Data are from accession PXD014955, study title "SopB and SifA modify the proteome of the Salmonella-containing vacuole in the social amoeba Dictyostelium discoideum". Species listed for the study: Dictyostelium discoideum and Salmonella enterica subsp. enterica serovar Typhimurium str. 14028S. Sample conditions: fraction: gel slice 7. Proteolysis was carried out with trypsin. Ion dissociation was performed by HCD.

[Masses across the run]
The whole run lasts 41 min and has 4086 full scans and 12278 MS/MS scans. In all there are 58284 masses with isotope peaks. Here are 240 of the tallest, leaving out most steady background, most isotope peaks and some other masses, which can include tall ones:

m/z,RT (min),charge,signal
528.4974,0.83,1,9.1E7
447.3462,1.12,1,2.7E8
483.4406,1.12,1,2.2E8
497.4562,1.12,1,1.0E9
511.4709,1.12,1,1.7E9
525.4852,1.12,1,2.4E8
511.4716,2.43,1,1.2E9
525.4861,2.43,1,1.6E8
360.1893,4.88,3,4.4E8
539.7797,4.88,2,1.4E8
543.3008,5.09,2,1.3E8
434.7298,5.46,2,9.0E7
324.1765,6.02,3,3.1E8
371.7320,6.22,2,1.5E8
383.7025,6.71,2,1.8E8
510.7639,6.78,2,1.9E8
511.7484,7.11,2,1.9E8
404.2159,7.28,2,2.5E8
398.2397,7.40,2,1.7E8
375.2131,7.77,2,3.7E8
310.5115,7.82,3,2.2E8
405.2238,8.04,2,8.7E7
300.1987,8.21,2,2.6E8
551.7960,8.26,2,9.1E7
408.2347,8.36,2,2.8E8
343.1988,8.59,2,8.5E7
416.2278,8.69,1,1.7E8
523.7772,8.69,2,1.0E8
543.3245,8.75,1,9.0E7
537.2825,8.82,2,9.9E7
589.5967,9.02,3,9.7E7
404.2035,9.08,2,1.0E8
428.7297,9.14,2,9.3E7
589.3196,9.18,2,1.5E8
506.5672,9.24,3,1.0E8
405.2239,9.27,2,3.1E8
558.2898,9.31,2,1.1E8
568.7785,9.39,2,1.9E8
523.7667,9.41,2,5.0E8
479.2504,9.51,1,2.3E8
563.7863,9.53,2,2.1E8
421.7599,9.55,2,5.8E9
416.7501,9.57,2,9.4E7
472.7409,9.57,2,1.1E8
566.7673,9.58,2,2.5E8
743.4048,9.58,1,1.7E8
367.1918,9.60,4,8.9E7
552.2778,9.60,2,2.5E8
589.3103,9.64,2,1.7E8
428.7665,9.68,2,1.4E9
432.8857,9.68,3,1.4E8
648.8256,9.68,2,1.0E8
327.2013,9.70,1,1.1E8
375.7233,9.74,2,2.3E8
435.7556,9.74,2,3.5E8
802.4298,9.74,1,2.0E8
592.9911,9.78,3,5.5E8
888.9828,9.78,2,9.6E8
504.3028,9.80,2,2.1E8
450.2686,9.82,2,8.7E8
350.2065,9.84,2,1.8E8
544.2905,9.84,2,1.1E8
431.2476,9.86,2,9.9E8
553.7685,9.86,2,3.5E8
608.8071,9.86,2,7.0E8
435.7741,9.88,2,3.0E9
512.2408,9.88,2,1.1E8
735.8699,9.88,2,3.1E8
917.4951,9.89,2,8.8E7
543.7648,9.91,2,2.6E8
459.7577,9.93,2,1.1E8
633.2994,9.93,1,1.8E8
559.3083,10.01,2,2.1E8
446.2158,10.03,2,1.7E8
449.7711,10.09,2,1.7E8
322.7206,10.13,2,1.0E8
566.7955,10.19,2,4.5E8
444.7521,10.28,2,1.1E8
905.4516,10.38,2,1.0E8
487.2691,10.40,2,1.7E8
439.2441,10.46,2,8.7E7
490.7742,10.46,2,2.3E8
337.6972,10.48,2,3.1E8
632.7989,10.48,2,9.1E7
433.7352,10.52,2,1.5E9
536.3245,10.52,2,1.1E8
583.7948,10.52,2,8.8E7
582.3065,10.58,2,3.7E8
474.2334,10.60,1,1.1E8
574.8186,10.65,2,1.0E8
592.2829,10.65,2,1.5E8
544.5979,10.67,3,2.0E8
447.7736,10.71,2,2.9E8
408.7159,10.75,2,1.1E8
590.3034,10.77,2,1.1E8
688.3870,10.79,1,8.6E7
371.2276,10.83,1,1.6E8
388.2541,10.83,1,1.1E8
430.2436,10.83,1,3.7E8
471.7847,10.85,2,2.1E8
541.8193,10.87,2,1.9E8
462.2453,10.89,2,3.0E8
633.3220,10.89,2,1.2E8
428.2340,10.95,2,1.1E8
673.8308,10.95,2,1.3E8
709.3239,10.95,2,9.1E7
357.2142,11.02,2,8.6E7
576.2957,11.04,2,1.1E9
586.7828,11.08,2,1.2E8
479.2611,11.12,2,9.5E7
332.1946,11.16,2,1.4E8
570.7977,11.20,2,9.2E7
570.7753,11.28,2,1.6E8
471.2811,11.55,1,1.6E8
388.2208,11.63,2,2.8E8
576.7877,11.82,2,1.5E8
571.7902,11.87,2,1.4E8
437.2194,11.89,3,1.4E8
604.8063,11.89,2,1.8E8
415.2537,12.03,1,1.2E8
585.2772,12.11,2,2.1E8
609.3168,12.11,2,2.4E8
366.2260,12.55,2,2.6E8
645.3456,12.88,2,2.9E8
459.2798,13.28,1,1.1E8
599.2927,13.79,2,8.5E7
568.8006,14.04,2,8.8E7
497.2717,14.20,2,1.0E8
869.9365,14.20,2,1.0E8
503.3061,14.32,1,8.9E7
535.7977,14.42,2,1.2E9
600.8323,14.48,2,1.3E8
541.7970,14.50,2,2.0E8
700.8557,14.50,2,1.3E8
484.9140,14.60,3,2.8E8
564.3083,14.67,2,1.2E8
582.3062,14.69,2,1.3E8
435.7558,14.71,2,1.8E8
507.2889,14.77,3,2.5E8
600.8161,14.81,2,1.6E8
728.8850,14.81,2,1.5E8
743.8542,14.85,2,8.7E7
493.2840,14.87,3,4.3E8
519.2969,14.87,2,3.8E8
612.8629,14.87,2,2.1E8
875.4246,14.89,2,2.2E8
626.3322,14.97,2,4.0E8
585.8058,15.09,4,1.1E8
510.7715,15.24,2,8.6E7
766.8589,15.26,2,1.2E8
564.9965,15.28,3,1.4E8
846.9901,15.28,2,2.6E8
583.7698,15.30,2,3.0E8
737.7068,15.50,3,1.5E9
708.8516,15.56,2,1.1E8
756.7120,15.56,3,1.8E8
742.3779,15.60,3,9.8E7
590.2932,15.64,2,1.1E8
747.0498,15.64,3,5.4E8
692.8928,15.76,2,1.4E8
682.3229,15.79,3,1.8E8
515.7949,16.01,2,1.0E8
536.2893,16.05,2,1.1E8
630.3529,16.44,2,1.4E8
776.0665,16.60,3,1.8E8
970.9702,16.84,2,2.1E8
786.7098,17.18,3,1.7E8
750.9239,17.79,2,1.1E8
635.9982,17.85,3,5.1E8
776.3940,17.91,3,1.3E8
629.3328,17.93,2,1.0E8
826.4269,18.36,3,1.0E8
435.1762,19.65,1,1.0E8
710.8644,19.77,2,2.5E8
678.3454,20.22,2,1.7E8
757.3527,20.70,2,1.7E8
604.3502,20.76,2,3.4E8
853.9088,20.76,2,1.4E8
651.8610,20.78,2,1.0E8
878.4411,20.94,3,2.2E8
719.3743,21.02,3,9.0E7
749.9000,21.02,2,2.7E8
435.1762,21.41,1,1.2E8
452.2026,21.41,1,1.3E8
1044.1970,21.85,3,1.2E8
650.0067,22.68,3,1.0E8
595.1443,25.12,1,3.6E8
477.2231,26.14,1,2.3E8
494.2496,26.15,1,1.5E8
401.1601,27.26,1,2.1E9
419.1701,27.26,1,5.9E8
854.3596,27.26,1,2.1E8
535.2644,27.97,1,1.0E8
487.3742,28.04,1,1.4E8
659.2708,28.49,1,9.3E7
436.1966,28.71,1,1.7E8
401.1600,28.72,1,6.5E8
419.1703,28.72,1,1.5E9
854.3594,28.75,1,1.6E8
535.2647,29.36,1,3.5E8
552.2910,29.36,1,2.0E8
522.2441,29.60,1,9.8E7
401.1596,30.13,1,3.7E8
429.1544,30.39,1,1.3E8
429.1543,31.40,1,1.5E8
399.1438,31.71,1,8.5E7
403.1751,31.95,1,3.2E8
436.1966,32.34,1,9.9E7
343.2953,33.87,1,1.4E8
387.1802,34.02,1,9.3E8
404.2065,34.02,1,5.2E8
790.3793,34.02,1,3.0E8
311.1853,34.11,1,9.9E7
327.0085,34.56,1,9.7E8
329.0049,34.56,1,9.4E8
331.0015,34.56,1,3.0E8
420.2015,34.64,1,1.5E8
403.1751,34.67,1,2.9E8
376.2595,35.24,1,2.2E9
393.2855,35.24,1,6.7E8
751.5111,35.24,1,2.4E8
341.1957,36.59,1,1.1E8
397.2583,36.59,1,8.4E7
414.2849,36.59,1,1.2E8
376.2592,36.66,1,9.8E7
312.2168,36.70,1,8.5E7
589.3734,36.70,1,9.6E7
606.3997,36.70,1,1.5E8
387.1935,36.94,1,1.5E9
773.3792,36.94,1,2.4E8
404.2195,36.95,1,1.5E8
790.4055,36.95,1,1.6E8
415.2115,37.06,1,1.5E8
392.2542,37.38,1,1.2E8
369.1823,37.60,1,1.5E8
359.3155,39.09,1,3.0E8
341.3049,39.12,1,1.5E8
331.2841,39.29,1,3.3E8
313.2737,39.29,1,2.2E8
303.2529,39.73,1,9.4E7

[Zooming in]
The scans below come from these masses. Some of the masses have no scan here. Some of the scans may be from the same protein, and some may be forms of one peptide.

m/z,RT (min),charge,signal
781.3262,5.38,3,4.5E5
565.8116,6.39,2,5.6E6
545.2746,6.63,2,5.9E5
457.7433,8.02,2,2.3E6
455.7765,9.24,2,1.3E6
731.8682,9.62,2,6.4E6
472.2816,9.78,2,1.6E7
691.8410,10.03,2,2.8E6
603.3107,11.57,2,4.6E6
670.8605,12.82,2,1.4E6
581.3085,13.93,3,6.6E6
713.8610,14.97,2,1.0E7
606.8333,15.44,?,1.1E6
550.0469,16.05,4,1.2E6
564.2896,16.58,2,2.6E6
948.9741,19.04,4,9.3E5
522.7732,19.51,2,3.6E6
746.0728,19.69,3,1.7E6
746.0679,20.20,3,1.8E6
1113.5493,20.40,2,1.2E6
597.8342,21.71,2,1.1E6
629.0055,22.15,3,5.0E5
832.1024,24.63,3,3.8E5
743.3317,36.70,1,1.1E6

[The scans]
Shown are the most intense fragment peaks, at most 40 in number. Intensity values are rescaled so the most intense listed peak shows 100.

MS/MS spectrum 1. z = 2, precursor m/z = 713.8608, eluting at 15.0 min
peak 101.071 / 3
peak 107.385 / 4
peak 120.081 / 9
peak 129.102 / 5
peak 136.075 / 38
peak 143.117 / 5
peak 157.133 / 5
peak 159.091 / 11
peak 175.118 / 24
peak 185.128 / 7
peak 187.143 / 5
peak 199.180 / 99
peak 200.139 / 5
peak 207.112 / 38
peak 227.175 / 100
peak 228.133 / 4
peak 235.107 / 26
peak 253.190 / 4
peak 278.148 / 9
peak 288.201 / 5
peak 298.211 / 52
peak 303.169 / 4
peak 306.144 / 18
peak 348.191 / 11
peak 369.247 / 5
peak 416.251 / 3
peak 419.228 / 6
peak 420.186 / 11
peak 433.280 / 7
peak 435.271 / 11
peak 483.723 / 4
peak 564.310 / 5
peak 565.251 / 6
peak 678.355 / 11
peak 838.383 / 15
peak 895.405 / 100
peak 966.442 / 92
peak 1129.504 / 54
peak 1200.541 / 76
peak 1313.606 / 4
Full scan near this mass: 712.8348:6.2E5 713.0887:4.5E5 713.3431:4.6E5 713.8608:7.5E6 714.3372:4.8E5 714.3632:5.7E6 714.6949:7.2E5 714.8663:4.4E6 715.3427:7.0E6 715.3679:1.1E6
Best hit: LLAYAGC[+57.0215]NEFIR
Confidence in the match: 0.99
From: CYFIP-related Rac1 interactor homolog (cyri, Q8T2H0)
Labelled peaks: 175.118 [y1]; 288.201 [y2]; 435.271 [y3]; 564.310 [y4]; 678.355 [y5]; 838.383 [y6]; 895.405 [y7]; 966.442 [y8]; 483.723 [y8^2]; 1129.504 [y9]; 565.251 [y9^2]; 1200.541 [y10]; 227.175 [b2]; 298.211 [b3]; 199.180 [a2]; 157.133 [internal LA-CO]; 185.128 [internal LA]; 207.112 [internal AY-CO]; 235.107 [internal AY]; 306.144 [internal AYA]; 348.191 [internal LAY]; 419.228 [internal LAYA]; 120.081 [imm F]; 136.075 [imm Y]

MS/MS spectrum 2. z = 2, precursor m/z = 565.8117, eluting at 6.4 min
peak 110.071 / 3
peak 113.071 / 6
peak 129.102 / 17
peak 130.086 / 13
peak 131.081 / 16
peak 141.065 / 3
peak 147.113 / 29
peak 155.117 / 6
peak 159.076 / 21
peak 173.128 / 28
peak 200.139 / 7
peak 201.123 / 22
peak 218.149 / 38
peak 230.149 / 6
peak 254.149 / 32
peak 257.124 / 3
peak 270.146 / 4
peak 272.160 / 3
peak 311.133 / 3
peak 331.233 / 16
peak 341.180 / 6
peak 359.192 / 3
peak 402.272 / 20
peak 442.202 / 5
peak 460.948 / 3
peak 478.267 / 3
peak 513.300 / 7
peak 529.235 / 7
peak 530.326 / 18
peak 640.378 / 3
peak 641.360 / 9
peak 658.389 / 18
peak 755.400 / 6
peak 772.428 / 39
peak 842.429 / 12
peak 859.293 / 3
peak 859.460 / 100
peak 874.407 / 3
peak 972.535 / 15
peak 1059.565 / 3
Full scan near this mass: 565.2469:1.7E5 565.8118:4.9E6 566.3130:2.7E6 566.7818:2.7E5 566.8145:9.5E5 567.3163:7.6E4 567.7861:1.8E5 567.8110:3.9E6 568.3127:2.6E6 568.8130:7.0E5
Best hit: ASLSNQQALAK
Confidence in the match: 0.99
From: CYFIP-related Rac1 interactor homolog (cyri, Q8T2H0)
Labelled peaks: 147.113 [y1]; 218.149 [y2]; 331.233 [y3]; 402.272 [y4]; 530.326 [y5]; 658.389 [y6]; 772.428 [y7]; 859.460 [y8]; 159.076 [b2]; 272.160 [b3]; 359.192 [b4]; 129.102 [y1-H2O]; 130.086 [y1-NH3]; 200.139 [y2-H2O]; 201.123 [y2-NH3]; 513.300 [y5-NH3]; 641.360 [y6-NH3]; 755.400 [y7-NH3]; 842.429 [y8-NH3]; 478.267 [y9-NH3^2]; 141.065 [b2-H2O]; 254.149 [b3-H2O]; 341.180 [b4-H2O]; 131.081 [a2]; 257.124 [internal QQ]; 442.202 [internal NQQA]

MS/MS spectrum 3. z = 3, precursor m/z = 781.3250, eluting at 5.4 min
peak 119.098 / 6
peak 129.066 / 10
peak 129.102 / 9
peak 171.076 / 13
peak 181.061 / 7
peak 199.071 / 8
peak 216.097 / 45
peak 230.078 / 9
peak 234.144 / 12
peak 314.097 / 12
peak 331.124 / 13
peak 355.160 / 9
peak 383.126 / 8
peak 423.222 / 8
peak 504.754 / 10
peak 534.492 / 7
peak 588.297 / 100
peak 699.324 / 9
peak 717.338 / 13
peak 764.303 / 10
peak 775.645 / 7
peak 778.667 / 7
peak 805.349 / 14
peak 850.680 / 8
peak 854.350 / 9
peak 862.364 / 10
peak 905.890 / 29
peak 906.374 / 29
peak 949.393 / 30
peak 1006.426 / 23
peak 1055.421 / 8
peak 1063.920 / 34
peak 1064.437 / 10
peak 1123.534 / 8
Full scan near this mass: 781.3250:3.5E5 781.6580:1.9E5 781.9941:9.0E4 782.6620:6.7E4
Best hit: TNDNSSNNNEEDYKEPEQSK
Confidence in the match: 0.99
From: Cytochrome c oxidase assembly protein (coxA, O76740)
Labelled peaks: 234.144 [y2]; 588.297 [y5]; 717.338 [y6]; 423.222 [y7^2]; 504.754 [y8^2]; 1123.534 [y9]; 805.349 [y13^2]; 862.364 [y14^2]; 905.890 [y15^2]; 949.393 [y16^2]; 1006.426 [y17^2]; 216.097 [b2]; 331.124 [b3]; 129.102 [y1-H2O]; 699.324 [y6-H2O]; 1055.421 [y18-NH3^2]; 199.071 [b2-NH3]; 314.097 [b3-NH3]; 775.645 [precursor-NH3^3]; 230.078 [internal ND]; 355.160 [internal PEQ]

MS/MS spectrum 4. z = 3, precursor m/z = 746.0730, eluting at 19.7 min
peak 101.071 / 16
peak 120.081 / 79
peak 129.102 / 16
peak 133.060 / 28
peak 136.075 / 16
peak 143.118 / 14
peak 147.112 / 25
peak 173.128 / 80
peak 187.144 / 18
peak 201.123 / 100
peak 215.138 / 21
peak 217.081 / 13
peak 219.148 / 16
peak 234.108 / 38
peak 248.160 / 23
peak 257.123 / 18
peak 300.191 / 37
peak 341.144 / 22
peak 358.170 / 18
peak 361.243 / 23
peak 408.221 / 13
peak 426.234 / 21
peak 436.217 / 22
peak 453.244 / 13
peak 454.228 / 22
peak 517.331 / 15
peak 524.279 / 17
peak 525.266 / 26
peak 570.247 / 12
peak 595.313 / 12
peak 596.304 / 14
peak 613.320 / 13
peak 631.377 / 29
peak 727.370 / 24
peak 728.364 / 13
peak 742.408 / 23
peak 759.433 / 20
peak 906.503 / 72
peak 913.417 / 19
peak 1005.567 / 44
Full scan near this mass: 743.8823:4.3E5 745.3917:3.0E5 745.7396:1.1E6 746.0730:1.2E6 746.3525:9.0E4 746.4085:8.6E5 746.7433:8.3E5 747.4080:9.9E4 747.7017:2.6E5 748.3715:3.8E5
Best hit: TVVFTQGPDATLVFQNGVLTK isolated at M+1
Confidence in the match: 0.99
From: Adenosine kinase (adk, Q54MB5)
Labelled peaks: 147.112 [y1]; 248.160 [y2]; 361.243 [y3]; 517.331 [y5]; 631.377 [y6]; 759.433 [y7]; 906.503 [y8]; 1005.567 [y9]; 201.123 [b2]; 300.191 [b3]; 129.102 [y1-H2O]; 742.408 [y7-NH3]; 173.128 [a2]; 187.144 [internal TL-CO]; 215.138 [internal TL]; 341.144 [internal GPDA]; 101.071 [imm Q]; 120.081 [imm F]

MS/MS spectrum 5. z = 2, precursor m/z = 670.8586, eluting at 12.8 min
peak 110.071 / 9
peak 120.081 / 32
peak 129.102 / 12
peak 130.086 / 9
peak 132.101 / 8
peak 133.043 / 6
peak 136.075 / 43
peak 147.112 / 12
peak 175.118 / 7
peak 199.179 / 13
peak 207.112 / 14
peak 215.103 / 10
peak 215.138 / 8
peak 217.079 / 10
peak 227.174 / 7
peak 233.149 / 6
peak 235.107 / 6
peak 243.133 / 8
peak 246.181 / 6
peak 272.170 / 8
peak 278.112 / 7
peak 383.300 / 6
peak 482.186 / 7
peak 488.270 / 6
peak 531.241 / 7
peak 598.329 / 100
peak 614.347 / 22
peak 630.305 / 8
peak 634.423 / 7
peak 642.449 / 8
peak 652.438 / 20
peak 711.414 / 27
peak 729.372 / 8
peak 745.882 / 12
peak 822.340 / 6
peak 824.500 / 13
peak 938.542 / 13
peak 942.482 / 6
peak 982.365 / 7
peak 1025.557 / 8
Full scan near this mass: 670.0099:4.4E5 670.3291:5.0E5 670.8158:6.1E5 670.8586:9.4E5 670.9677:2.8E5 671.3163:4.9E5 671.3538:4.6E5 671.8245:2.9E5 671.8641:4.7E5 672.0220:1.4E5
Best hit: VDTSNLLPQTPR
Confidence in the match: 0.99
From: Probable tetraspanin tspA (tspA, Q55CV5)
Labelled peaks: 175.118 [y1]; 272.170 [y2]; 598.329 [y5]; 711.414 [y6]; 824.500 [y7]; 938.542 [y8]; 1025.557 [y9]; 215.103 [b2]; 630.305 [b6]

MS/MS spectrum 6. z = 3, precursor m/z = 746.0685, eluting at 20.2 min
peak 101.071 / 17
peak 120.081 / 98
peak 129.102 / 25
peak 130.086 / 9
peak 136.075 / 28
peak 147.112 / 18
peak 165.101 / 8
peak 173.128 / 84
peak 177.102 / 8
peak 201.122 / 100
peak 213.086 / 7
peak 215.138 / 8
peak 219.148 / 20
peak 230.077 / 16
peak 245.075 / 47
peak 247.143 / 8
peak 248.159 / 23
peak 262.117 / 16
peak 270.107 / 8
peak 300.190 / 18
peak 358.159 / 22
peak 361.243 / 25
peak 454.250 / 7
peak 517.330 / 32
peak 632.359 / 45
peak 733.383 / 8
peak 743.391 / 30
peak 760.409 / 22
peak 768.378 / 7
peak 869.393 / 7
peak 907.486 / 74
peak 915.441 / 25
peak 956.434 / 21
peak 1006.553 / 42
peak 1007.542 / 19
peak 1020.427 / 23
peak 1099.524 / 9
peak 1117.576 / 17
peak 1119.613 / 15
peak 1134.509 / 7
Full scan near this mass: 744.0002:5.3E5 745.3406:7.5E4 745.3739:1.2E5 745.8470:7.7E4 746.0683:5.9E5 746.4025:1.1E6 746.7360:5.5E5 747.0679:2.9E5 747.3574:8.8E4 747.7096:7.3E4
Best hit: TVVFTQGPDATLVFQN[+0.9840]GVLTK
Confidence in the match: 0.99
From: Adenosine kinase (adk, Q54MB5)
Labelled peaks: 147.112 [y1]; 248.159 [y2]; 361.243 [y3]; 517.330 [y5]; 632.359 [y6]; 760.409 [y7]; 907.486 [y8]; 454.250 [y8^2]; 1006.553 [y9]; 201.122 [b2]; 300.190 [b3]; 733.383 [b7]; 129.102 [y1-H2O]; 130.086 [y1-NH3]; 743.391 [y7-NH3]; 173.128 [a2]; 213.086 [internal PD]; 215.138 [internal TL]; 219.148 [internal VF-CO]; 247.143 [internal VF]; 270.107 [internal GPD]; 101.071 [imm Q]; 120.081 [imm F]

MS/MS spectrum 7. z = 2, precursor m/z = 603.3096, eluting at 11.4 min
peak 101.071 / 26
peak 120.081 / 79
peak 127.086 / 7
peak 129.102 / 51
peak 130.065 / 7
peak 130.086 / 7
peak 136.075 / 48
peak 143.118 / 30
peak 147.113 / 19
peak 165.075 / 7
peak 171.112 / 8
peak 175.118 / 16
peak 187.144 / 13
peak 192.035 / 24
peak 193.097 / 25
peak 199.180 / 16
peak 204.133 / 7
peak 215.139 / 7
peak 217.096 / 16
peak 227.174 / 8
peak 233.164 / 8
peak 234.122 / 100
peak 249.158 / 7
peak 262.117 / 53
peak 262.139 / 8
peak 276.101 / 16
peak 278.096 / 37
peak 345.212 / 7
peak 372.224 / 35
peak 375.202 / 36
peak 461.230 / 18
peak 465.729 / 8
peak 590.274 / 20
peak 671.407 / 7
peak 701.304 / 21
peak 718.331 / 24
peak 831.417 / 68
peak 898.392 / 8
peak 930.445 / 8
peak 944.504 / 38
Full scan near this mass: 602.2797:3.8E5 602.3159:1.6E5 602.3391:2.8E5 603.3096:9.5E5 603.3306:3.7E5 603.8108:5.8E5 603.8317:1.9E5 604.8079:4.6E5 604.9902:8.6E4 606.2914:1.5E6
Best hit: NFILQEAQDK
Confidence in the match: 0.99
From: V-type proton ATPase subunit E (vatE, O00780)
Labelled peaks: 147.113 [y1]; 262.139 [y2]; 461.230 [y4]; 590.274 [y5]; 718.331 [y6]; 831.417 [y7]; 944.504 [y8]; 262.117 [b2]; 375.202 [b3]; 129.102 [y1-H2O]; 130.086 [y1-NH3]; 701.304 [y6-NH3]; 234.122 [a2]; 199.180 [internal IL-CO]; 227.174 [internal IL]; 101.071 [imm Q]; 120.081 [imm F]

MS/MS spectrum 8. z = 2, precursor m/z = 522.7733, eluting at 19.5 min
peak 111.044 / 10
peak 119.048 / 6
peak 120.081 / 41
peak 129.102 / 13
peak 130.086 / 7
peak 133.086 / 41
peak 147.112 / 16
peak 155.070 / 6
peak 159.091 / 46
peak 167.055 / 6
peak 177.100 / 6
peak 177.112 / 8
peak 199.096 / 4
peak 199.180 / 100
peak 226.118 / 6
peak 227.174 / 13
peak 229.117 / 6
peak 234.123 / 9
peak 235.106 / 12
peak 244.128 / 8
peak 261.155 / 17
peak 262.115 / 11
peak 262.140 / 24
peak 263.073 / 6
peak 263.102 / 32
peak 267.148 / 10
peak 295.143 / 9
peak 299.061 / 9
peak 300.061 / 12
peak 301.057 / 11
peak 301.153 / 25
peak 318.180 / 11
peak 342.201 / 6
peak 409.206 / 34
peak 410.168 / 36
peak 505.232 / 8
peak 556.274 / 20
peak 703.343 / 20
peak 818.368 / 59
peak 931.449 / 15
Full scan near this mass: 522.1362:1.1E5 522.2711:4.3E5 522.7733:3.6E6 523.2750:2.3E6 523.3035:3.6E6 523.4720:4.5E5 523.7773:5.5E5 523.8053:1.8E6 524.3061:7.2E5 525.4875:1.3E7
Best hit: LIDFFFDK
Confidence in the match: 0.99
From: Adenosine kinase (adk, Q54MB5)
Labelled peaks: 147.112 [y1]; 262.140 [y2]; 409.206 [y3]; 556.274 [y4]; 703.343 [y5]; 818.368 [y6]; 931.449 [y7]; 227.174 [b2]; 342.201 [b3]; 129.102 [y1-H2O]; 130.086 [y1-NH3]; 244.128 [y2-H2O]; 199.180 [a2]; 229.117 [internal ID]; 235.106 [internal DF-CO]; 263.102 [internal DF]; 267.148 [internal FF-CO]; 295.143 [internal FF]; 410.168 [internal DFF]; 120.081 [imm F]

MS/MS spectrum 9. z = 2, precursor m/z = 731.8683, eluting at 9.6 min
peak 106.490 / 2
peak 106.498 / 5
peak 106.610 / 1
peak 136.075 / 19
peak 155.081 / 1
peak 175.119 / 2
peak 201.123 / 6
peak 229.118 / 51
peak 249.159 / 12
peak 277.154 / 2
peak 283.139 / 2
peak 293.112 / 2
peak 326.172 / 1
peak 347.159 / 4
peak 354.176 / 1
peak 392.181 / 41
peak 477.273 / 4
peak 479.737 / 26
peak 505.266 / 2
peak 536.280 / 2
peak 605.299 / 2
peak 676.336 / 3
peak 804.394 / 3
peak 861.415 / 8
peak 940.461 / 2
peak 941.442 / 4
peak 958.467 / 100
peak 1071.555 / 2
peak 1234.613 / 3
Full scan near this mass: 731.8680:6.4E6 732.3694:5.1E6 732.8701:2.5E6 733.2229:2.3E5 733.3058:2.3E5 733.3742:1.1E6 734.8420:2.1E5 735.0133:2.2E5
Best hit: VEYIPGGAAQNTSR
Confidence in the match: 0.99
From: Adenosine kinase (adk, Q54MB5)
Labelled peaks: 175.119 [y1]; 605.299 [y5]; 676.336 [y6]; 804.394 [y8]; 861.415 [y9]; 958.467 [y10]; 479.737 [y10^2]; 1071.555 [y11]; 536.280 [y11^2]; 1234.613 [y12]; 229.118 [b2]; 392.181 [b3]; 505.266 [b4]; 940.461 [y10-H2O]; 941.442 [y10-NH3]; 201.123 [a2]; 477.273 [a4]; 155.081 [internal PG]; 249.159 [internal YI-CO]; 277.154 [internal YI]; 283.139 [internal PGGA]; 293.112 [internal EY]; 354.176 [internal PGGAA]; 136.075 [imm Y]

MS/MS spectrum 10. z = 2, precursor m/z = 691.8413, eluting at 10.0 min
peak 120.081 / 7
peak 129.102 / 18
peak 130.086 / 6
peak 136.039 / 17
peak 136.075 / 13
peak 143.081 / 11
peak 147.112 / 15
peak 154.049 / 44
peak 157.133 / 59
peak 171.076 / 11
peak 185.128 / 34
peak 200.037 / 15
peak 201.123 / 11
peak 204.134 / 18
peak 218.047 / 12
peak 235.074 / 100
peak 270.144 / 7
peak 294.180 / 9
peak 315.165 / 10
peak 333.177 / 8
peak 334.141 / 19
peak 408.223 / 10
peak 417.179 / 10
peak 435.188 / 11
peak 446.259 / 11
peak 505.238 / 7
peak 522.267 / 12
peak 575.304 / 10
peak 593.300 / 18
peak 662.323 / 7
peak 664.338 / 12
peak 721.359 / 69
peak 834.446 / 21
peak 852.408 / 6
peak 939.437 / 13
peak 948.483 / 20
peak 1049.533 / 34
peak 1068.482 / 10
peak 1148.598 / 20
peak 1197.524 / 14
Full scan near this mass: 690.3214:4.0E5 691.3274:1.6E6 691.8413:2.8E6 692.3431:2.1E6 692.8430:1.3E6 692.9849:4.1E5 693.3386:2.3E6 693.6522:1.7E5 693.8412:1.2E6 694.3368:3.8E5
Best hit: SM[+15.9949]VTNLGAANNFK
Confidence in the match: 0.99
From: Adenosine kinase (adk, Q54MB5)
Labelled peaks: 147.112 [y1]; 294.180 [y2]; 408.223 [y3]; 522.267 [y4]; 593.300 [y5]; 664.338 [y6]; 721.359 [y7]; 834.446 [y8]; 948.483 [y9]; 1049.533 [y10]; 1148.598 [y11]; 235.074 [b2]; 334.141 [b3]; 435.188 [b4]; 129.102 [y1-H2O]; 130.086 [y1-NH3]; 505.238 [y4-NH3]; 171.076 [b2-CH4SO]; 270.144 [b3-CH4SO]; 417.179 [b4-H2O]; 143.081 [internal AA]; 201.123 [internal VT]; 315.165 [internal VTN]; 120.081 [imm F]

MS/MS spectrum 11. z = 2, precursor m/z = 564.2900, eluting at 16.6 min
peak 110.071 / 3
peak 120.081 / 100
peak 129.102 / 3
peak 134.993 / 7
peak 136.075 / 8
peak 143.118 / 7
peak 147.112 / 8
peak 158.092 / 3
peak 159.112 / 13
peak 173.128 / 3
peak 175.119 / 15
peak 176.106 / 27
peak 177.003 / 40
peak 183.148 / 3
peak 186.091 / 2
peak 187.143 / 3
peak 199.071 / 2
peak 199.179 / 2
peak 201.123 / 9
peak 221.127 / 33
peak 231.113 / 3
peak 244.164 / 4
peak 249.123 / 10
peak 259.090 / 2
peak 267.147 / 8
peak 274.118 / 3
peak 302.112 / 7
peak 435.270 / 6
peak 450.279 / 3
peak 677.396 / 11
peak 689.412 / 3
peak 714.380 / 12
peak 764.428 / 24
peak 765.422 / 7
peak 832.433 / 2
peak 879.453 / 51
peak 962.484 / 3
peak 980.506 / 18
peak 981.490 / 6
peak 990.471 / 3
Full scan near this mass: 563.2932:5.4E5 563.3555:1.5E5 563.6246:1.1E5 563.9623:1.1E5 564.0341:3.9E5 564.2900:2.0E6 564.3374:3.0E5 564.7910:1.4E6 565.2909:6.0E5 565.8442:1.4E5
Best hit: FTDSLELFR
Confidence in the match: 0.99
From: Guanine nucleotide-binding protein alpha-12 subunit (gpaL, Q54VG1)
Labelled peaks: 175.119 [y1]; 435.270 [y3]; 677.396 [y5]; 764.428 [y6]; 879.453 [y7]; 980.506 [y8]; 249.123 [b2]; 158.092 [y1-NH3]; 962.484 [y8-H2O]; 231.113 [b2-H2O]; 221.127 [a2]; 173.128 [internal SL-CO]; 201.123 [internal SL]; 120.081 [imm F]

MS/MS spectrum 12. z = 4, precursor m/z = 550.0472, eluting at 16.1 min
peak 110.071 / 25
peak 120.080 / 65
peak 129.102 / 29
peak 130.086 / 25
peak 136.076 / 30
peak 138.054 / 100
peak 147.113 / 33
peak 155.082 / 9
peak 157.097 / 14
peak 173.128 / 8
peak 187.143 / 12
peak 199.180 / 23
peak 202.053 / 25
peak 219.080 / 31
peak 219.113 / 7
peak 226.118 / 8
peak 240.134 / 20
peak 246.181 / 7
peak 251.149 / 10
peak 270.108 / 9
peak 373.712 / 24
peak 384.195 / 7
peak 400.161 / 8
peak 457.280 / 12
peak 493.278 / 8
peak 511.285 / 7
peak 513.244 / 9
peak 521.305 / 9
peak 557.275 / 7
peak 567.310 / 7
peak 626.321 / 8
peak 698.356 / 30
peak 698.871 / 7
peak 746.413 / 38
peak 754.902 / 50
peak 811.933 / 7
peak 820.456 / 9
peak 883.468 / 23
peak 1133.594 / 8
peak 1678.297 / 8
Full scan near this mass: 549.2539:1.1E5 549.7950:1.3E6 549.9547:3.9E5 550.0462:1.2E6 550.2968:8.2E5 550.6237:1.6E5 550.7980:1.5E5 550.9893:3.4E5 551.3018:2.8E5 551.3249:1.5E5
Best hit: AM[+15.9949]VGSIILFDHIHPQGAFVK isolated at M+1
Confidence in the match: 0.90
From: CYFIP-related Rac1 interactor homolog (cyri, Q8T2H0)
Labelled peaks: 147.113 [y1]; 246.181 [y2]; 521.305 [y5]; 746.413 [y7]; 373.712 [y7^2]; 883.468 [y8]; 1133.594 [y10]; 567.310 [y10^2]; 698.356 [y12^2]; 754.902 [y13^2]; 219.080 [b2]; 129.102 [y1-H2O]; 130.086 [y1-NH3]; 155.082 [b2-CH4SO]; 511.285 [b6-CH4SO]; 557.275 [b6-H2O]; 157.097 [internal VG]; 219.113 [internal AF]; 226.118 [internal PQ]; 251.149 [internal HI]; 400.161 [internal FDH]; 513.244 [internal LFDH]; 110.071 [imm H]; 120.080 [imm F]

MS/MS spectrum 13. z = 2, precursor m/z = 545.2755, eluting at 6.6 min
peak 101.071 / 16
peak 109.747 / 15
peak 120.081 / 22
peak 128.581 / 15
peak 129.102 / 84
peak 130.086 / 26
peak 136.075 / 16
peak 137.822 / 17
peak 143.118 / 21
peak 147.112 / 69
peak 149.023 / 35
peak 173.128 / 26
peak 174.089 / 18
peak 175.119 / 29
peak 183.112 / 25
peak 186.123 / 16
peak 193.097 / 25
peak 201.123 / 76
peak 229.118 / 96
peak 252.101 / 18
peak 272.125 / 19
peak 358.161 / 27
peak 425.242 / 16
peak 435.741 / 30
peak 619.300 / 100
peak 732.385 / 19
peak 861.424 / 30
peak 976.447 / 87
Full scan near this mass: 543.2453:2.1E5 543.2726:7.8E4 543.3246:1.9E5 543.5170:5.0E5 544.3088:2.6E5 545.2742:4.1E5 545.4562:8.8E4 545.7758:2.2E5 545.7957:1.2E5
Best hit: IDELTDQQK
Confidence in the match: 0.90
From: DNA-directed RNA polymerase II subunit rpb3 (polr2c, Q54DH7)
Labelled peaks: 147.112 [y1]; 619.300 [y5]; 732.385 [y6]; 861.424 [y7]; 976.447 [y8]; 229.118 [b2]; 358.161 [b3]; 129.102 [y1-H2O]; 130.086 [y1-NH3]; 201.123 [a2]; 101.071 [imm Q]

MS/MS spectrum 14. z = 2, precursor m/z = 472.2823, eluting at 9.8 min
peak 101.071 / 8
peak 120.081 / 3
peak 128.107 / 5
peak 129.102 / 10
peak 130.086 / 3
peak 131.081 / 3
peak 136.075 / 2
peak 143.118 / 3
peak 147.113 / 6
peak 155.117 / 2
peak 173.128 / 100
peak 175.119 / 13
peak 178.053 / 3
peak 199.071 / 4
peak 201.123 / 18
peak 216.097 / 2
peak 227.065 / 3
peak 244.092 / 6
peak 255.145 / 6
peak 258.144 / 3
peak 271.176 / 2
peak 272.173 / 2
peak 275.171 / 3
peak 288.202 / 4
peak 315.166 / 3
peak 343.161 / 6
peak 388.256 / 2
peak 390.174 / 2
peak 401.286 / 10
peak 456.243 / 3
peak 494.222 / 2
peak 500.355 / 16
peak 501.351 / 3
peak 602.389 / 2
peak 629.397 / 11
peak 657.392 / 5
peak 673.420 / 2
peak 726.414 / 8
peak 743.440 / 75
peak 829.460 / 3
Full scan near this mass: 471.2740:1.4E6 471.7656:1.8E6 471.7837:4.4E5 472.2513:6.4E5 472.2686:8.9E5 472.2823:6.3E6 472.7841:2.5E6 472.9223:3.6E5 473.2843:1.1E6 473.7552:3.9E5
Best hit: TVNEVLIR
Confidence in the match: 0.99
From: CYFIP-related Rac1 interactor homolog (cyri, Q8T2H0)
Labelled peaks: 175.119 [y1]; 288.202 [y2]; 401.286 [y3]; 500.355 [y4]; 629.397 [y5]; 743.440 [y6]; 201.123 [b2]; 315.166 [b3]; 271.176 [y2-NH3]; 726.414 [y6-NH3]; 173.128 [a2]; 216.097 [internal NE-CO]; 244.092 [internal NE]; 343.161 [internal VNE]; 456.243 [internal NEVL]

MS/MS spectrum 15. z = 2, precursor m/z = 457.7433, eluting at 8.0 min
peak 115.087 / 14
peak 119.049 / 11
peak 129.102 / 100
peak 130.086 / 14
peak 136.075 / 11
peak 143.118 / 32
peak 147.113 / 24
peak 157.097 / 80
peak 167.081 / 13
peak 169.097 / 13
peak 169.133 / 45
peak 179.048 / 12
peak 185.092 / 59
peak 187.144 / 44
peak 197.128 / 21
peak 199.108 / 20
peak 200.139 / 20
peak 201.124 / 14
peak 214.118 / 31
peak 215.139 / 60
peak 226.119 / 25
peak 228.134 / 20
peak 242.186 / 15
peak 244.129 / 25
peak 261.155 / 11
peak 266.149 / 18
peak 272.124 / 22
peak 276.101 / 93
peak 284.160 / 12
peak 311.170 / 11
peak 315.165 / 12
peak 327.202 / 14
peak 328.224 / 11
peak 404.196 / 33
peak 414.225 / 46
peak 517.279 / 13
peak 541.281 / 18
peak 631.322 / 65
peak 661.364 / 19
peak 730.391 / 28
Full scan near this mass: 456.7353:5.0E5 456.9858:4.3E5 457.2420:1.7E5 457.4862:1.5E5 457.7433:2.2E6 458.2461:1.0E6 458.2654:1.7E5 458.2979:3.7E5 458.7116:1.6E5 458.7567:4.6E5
Best hit: SPVNIKPC[+57.0215]
Confidence in the match: 0.99
From: CYFIP-related Rac1 interactor homolog (cyri, Q8T2H0)
Labelled peaks: 179.048 [y1]; 276.101 [y2]; 404.196 [y3]; 517.279 [y4]; 631.322 [y5]; 730.391 [y6]; 414.225 [y7^2]; 185.092 [b2]; 284.160 [b3]; 167.081 [b2-H2O]; 266.149 [b3-H2O]; 157.097 [a2]; 169.133 [internal PV-CO]; 197.128 [internal PV]; 200.139 [internal NI-CO]; 214.118 [internal VN]; 228.134 [internal NI]; 242.186 [internal IK]; 311.170 [internal PVN]; 327.202 [internal VNI]

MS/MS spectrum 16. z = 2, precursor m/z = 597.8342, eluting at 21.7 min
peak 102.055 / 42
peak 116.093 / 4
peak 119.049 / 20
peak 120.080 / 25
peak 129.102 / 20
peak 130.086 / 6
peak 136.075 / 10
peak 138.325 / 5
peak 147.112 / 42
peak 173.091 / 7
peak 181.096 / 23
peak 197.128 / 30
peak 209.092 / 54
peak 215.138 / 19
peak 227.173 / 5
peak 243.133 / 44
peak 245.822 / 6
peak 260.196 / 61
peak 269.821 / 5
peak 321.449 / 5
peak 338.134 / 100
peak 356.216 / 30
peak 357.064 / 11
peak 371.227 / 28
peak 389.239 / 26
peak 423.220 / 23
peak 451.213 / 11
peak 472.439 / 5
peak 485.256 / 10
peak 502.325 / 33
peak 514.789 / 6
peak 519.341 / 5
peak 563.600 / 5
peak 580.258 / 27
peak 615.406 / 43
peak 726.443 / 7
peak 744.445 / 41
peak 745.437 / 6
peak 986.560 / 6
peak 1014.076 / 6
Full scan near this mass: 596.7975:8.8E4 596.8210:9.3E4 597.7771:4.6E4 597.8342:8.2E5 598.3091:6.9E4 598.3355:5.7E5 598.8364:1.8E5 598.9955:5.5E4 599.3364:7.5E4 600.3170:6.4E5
Best hit: [-17.0265]-QPELEILEIK
Confidence in the match: 0.99
From: DNA-directed RNA polymerase II subunit rpb3 (polr2c, Q54DH7)
Labelled peaks: 147.112 [y1]; 260.196 [y2]; 389.239 [y3]; 502.325 [y4]; 615.406 [y5]; 744.445 [y6]; 209.092 [b2]; 338.134 [b3]; 451.213 [b4]; 580.258 [b5]; 129.102 [y1-H2O]; 130.086 [y1-NH3]; 371.227 [y3-H2O]; 726.443 [y6-H2O]; 181.096 [a2]; 423.220 [a4]; 215.138 [internal EL-CO]; 227.173 [internal IL]; 243.133 [internal EL]; 356.216 [internal LEI]; 485.256 [internal ELEI]; 102.055 [imm E]

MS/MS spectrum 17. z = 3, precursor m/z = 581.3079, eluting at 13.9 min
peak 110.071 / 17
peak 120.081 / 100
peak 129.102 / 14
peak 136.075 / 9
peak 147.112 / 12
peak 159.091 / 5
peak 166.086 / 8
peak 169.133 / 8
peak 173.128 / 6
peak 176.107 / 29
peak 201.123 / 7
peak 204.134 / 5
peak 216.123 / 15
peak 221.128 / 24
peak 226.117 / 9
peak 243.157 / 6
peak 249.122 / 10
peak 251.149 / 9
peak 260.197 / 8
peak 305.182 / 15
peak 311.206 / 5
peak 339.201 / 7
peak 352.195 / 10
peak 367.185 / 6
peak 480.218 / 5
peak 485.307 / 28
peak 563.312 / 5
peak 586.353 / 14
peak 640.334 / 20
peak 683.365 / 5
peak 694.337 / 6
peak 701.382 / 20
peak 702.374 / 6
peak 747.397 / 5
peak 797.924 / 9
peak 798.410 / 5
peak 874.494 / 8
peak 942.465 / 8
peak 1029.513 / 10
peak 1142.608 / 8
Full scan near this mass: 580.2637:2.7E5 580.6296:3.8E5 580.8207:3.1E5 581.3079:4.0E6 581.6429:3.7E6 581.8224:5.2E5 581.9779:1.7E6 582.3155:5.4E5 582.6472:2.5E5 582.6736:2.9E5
Best hit: FTTIHLNDVDTPGAIK
Confidence in the match: 0.99
From: CYFIP-related Rac1 interactor homolog (cyri, Q8T2H0)
Labelled peaks: 147.112 [y1]; 260.197 [y2]; 485.307 [y5]; 243.157 [y5^2]; 586.353 [y6]; 701.382 [y7]; 1029.513 [y10]; 1142.608 [y11]; 640.334 [y12^2]; 747.397 [y14^2]; 797.924 [y15^2]; 249.122 [b2]; 942.465 [b8]; 798.410 [b15^2]; 129.102 [y1-H2O]; 683.365 [y7-H2O]; 221.128 [a2]; 226.117 [internal PGA]; 251.149 [internal IH]; 339.201 [internal PGAI]; 352.195 [internal TIH]; 480.218 [internal HLND]; 110.071 [imm H]; 120.081 [imm F]

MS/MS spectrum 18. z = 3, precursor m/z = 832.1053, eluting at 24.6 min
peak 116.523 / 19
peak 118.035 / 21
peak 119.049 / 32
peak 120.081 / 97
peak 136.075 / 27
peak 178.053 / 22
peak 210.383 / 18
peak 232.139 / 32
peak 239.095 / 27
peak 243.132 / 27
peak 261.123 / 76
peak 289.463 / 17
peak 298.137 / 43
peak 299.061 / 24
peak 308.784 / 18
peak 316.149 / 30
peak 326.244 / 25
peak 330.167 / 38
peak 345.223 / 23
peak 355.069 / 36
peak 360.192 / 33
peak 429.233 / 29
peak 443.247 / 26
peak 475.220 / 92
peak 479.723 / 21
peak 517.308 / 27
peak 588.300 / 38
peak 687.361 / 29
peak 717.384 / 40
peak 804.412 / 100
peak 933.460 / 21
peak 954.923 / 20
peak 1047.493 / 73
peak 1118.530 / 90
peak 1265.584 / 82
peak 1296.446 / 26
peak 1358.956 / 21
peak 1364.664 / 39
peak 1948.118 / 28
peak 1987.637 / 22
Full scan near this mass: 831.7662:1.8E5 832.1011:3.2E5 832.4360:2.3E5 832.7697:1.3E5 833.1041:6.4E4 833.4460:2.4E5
Best hit: VSELLPYVDIVFANESEAATLGR isolated at M+1
Confidence in the match: 0.99
From: Adenosine kinase (adk, Q54MB5)
Labelled peaks: 232.139 [y2]; 345.223 [y3]; 517.308 [y5]; 717.384 [y7]; 804.412 [y8]; 933.460 [y9]; 1047.493 [y10]; 1118.530 [y11]; 1265.584 [y12]; 1364.664 [y13]; 316.149 [b3]; 429.233 [b4]; 298.137 [b3-H2O]; 243.132 [internal EL]; 261.123 [internal PY]; 330.167 [internal SEL]; 360.192 [internal PYV]; 443.247 [internal SELL]; 588.300 [internal PYVDI]; 120.081 [imm F]; 136.075 [imm Y]

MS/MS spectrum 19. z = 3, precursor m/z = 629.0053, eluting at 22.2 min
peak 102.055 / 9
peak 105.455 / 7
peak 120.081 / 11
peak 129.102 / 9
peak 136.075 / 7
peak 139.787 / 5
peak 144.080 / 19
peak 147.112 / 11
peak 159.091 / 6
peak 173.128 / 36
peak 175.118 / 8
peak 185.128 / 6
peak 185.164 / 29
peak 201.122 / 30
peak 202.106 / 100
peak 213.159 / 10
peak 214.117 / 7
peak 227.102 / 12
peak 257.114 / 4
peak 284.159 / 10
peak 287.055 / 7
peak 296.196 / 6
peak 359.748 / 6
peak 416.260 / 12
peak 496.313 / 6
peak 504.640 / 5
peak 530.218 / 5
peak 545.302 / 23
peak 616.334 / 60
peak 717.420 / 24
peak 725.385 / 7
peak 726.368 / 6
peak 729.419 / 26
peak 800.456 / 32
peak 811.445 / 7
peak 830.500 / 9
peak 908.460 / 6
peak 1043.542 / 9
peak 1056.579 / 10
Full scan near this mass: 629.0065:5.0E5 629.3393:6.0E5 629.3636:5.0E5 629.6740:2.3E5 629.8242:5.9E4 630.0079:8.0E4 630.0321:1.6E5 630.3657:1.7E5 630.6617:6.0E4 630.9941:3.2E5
Best hit: TVNSVELVNEALAEIQR
Confidence in the match: 0.99
From: Acetylornithine deacetylase (argE, P54638)
Labelled peaks: 175.118 [y1]; 416.260 [y3]; 545.302 [y4]; 616.334 [y5]; 729.419 [y6]; 800.456 [y7]; 1043.542 [y9]; 201.122 [b2]; 725.385 [b7-H2O]; 726.368 [b7-NH3]; 173.128 [a2]; 185.128 [internal AL]; 185.164 [internal LV-CO]; 213.159 [internal LV]; 214.117 [internal VN]; 102.055 [imm E]

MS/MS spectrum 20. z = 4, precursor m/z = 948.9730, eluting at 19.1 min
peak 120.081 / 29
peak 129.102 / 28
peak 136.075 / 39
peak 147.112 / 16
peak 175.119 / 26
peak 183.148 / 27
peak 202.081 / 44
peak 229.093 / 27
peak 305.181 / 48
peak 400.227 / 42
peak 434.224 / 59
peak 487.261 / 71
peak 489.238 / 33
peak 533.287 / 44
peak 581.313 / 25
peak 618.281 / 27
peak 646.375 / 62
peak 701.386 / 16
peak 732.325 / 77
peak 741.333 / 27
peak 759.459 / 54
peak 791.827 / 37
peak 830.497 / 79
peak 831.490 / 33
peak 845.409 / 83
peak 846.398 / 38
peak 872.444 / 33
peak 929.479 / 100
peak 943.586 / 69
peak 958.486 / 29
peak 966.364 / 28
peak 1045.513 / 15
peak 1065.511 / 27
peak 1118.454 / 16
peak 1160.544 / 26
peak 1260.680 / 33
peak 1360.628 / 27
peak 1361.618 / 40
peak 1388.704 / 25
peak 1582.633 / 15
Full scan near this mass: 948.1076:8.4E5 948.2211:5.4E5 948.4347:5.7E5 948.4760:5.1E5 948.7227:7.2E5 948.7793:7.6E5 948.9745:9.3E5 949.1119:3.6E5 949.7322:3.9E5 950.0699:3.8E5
Best hit: no reliable match

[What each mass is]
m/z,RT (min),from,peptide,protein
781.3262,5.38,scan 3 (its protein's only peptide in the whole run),TNDNSSNNNEEDYKEPEQSK,coxA (rests on one peptide)
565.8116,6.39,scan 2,ASLSNQQALAK,cyri
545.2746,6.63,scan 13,IDELTDQQK,polr2c
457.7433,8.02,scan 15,SPVNIKPC[+57.0215],cyri
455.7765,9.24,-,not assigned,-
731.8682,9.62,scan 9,VEYIPGGAAQNTSR,adk
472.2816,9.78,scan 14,TVNEVLIR,cyri
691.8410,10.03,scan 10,SM[+15.9949]VTNLGAANNFK,adk
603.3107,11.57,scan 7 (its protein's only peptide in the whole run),NFILQEAQDK,vatE (rests on one peptide)
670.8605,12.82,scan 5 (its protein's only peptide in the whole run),VDTSNLLPQTPR,tspA (rests on one peptide)
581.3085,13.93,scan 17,FTTIHLNDVDTPGAIK,cyri
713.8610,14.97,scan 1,LLAYAGC[+57.0215]NEFIR,cyri
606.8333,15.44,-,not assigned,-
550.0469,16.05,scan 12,AM[+15.9949]VGSIILFDHIHPQGAFVK isolated at M+1,cyri
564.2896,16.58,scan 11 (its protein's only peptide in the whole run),FTDSLELFR,gpaL (rests on one peptide)
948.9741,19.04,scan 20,not assigned,-
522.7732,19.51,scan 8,LIDFFFDK,adk
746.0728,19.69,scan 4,TVVFTQGPDATLVFQNGVLTK isolated at M+1,adk
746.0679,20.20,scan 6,TVVFTQGPDATLVFQN[+0.9840]GVLTK,adk
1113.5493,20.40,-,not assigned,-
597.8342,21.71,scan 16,[-17.0265]-QPELEILEIK,polr2c
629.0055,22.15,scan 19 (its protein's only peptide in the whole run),TVNSVELVNEALAEIQR,argE (rests on one peptide)
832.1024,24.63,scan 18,VSELLPYVDIVFANESEAATLGR isolated at M+1,adk
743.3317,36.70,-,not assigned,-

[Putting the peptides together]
- Scans 1, 2, 12, 14, 15 and 17: 6 peptides of CYFIP-related Rac1 interactor homolog (cyri, Q8T2H0). These scans cover residues 36-43, 51-62, 115-125, 245-264, 266-273 and 294-309 of its 315 residues.
- Scans 4, 6, 8, 9, 10 and 18: 5 peptides of Adenosine kinase (adk, Q54MB5). These scans cover residues 54-67, 128-140, 196-226 and 254-274 of its 340 residues.
- Scans 13 and 16: 2 peptides of DNA-directed RNA polymerase II subunit rpb3 (polr2c, Q54DH7). These scans cover residues 11-20 and 196-204 of its 302 residues.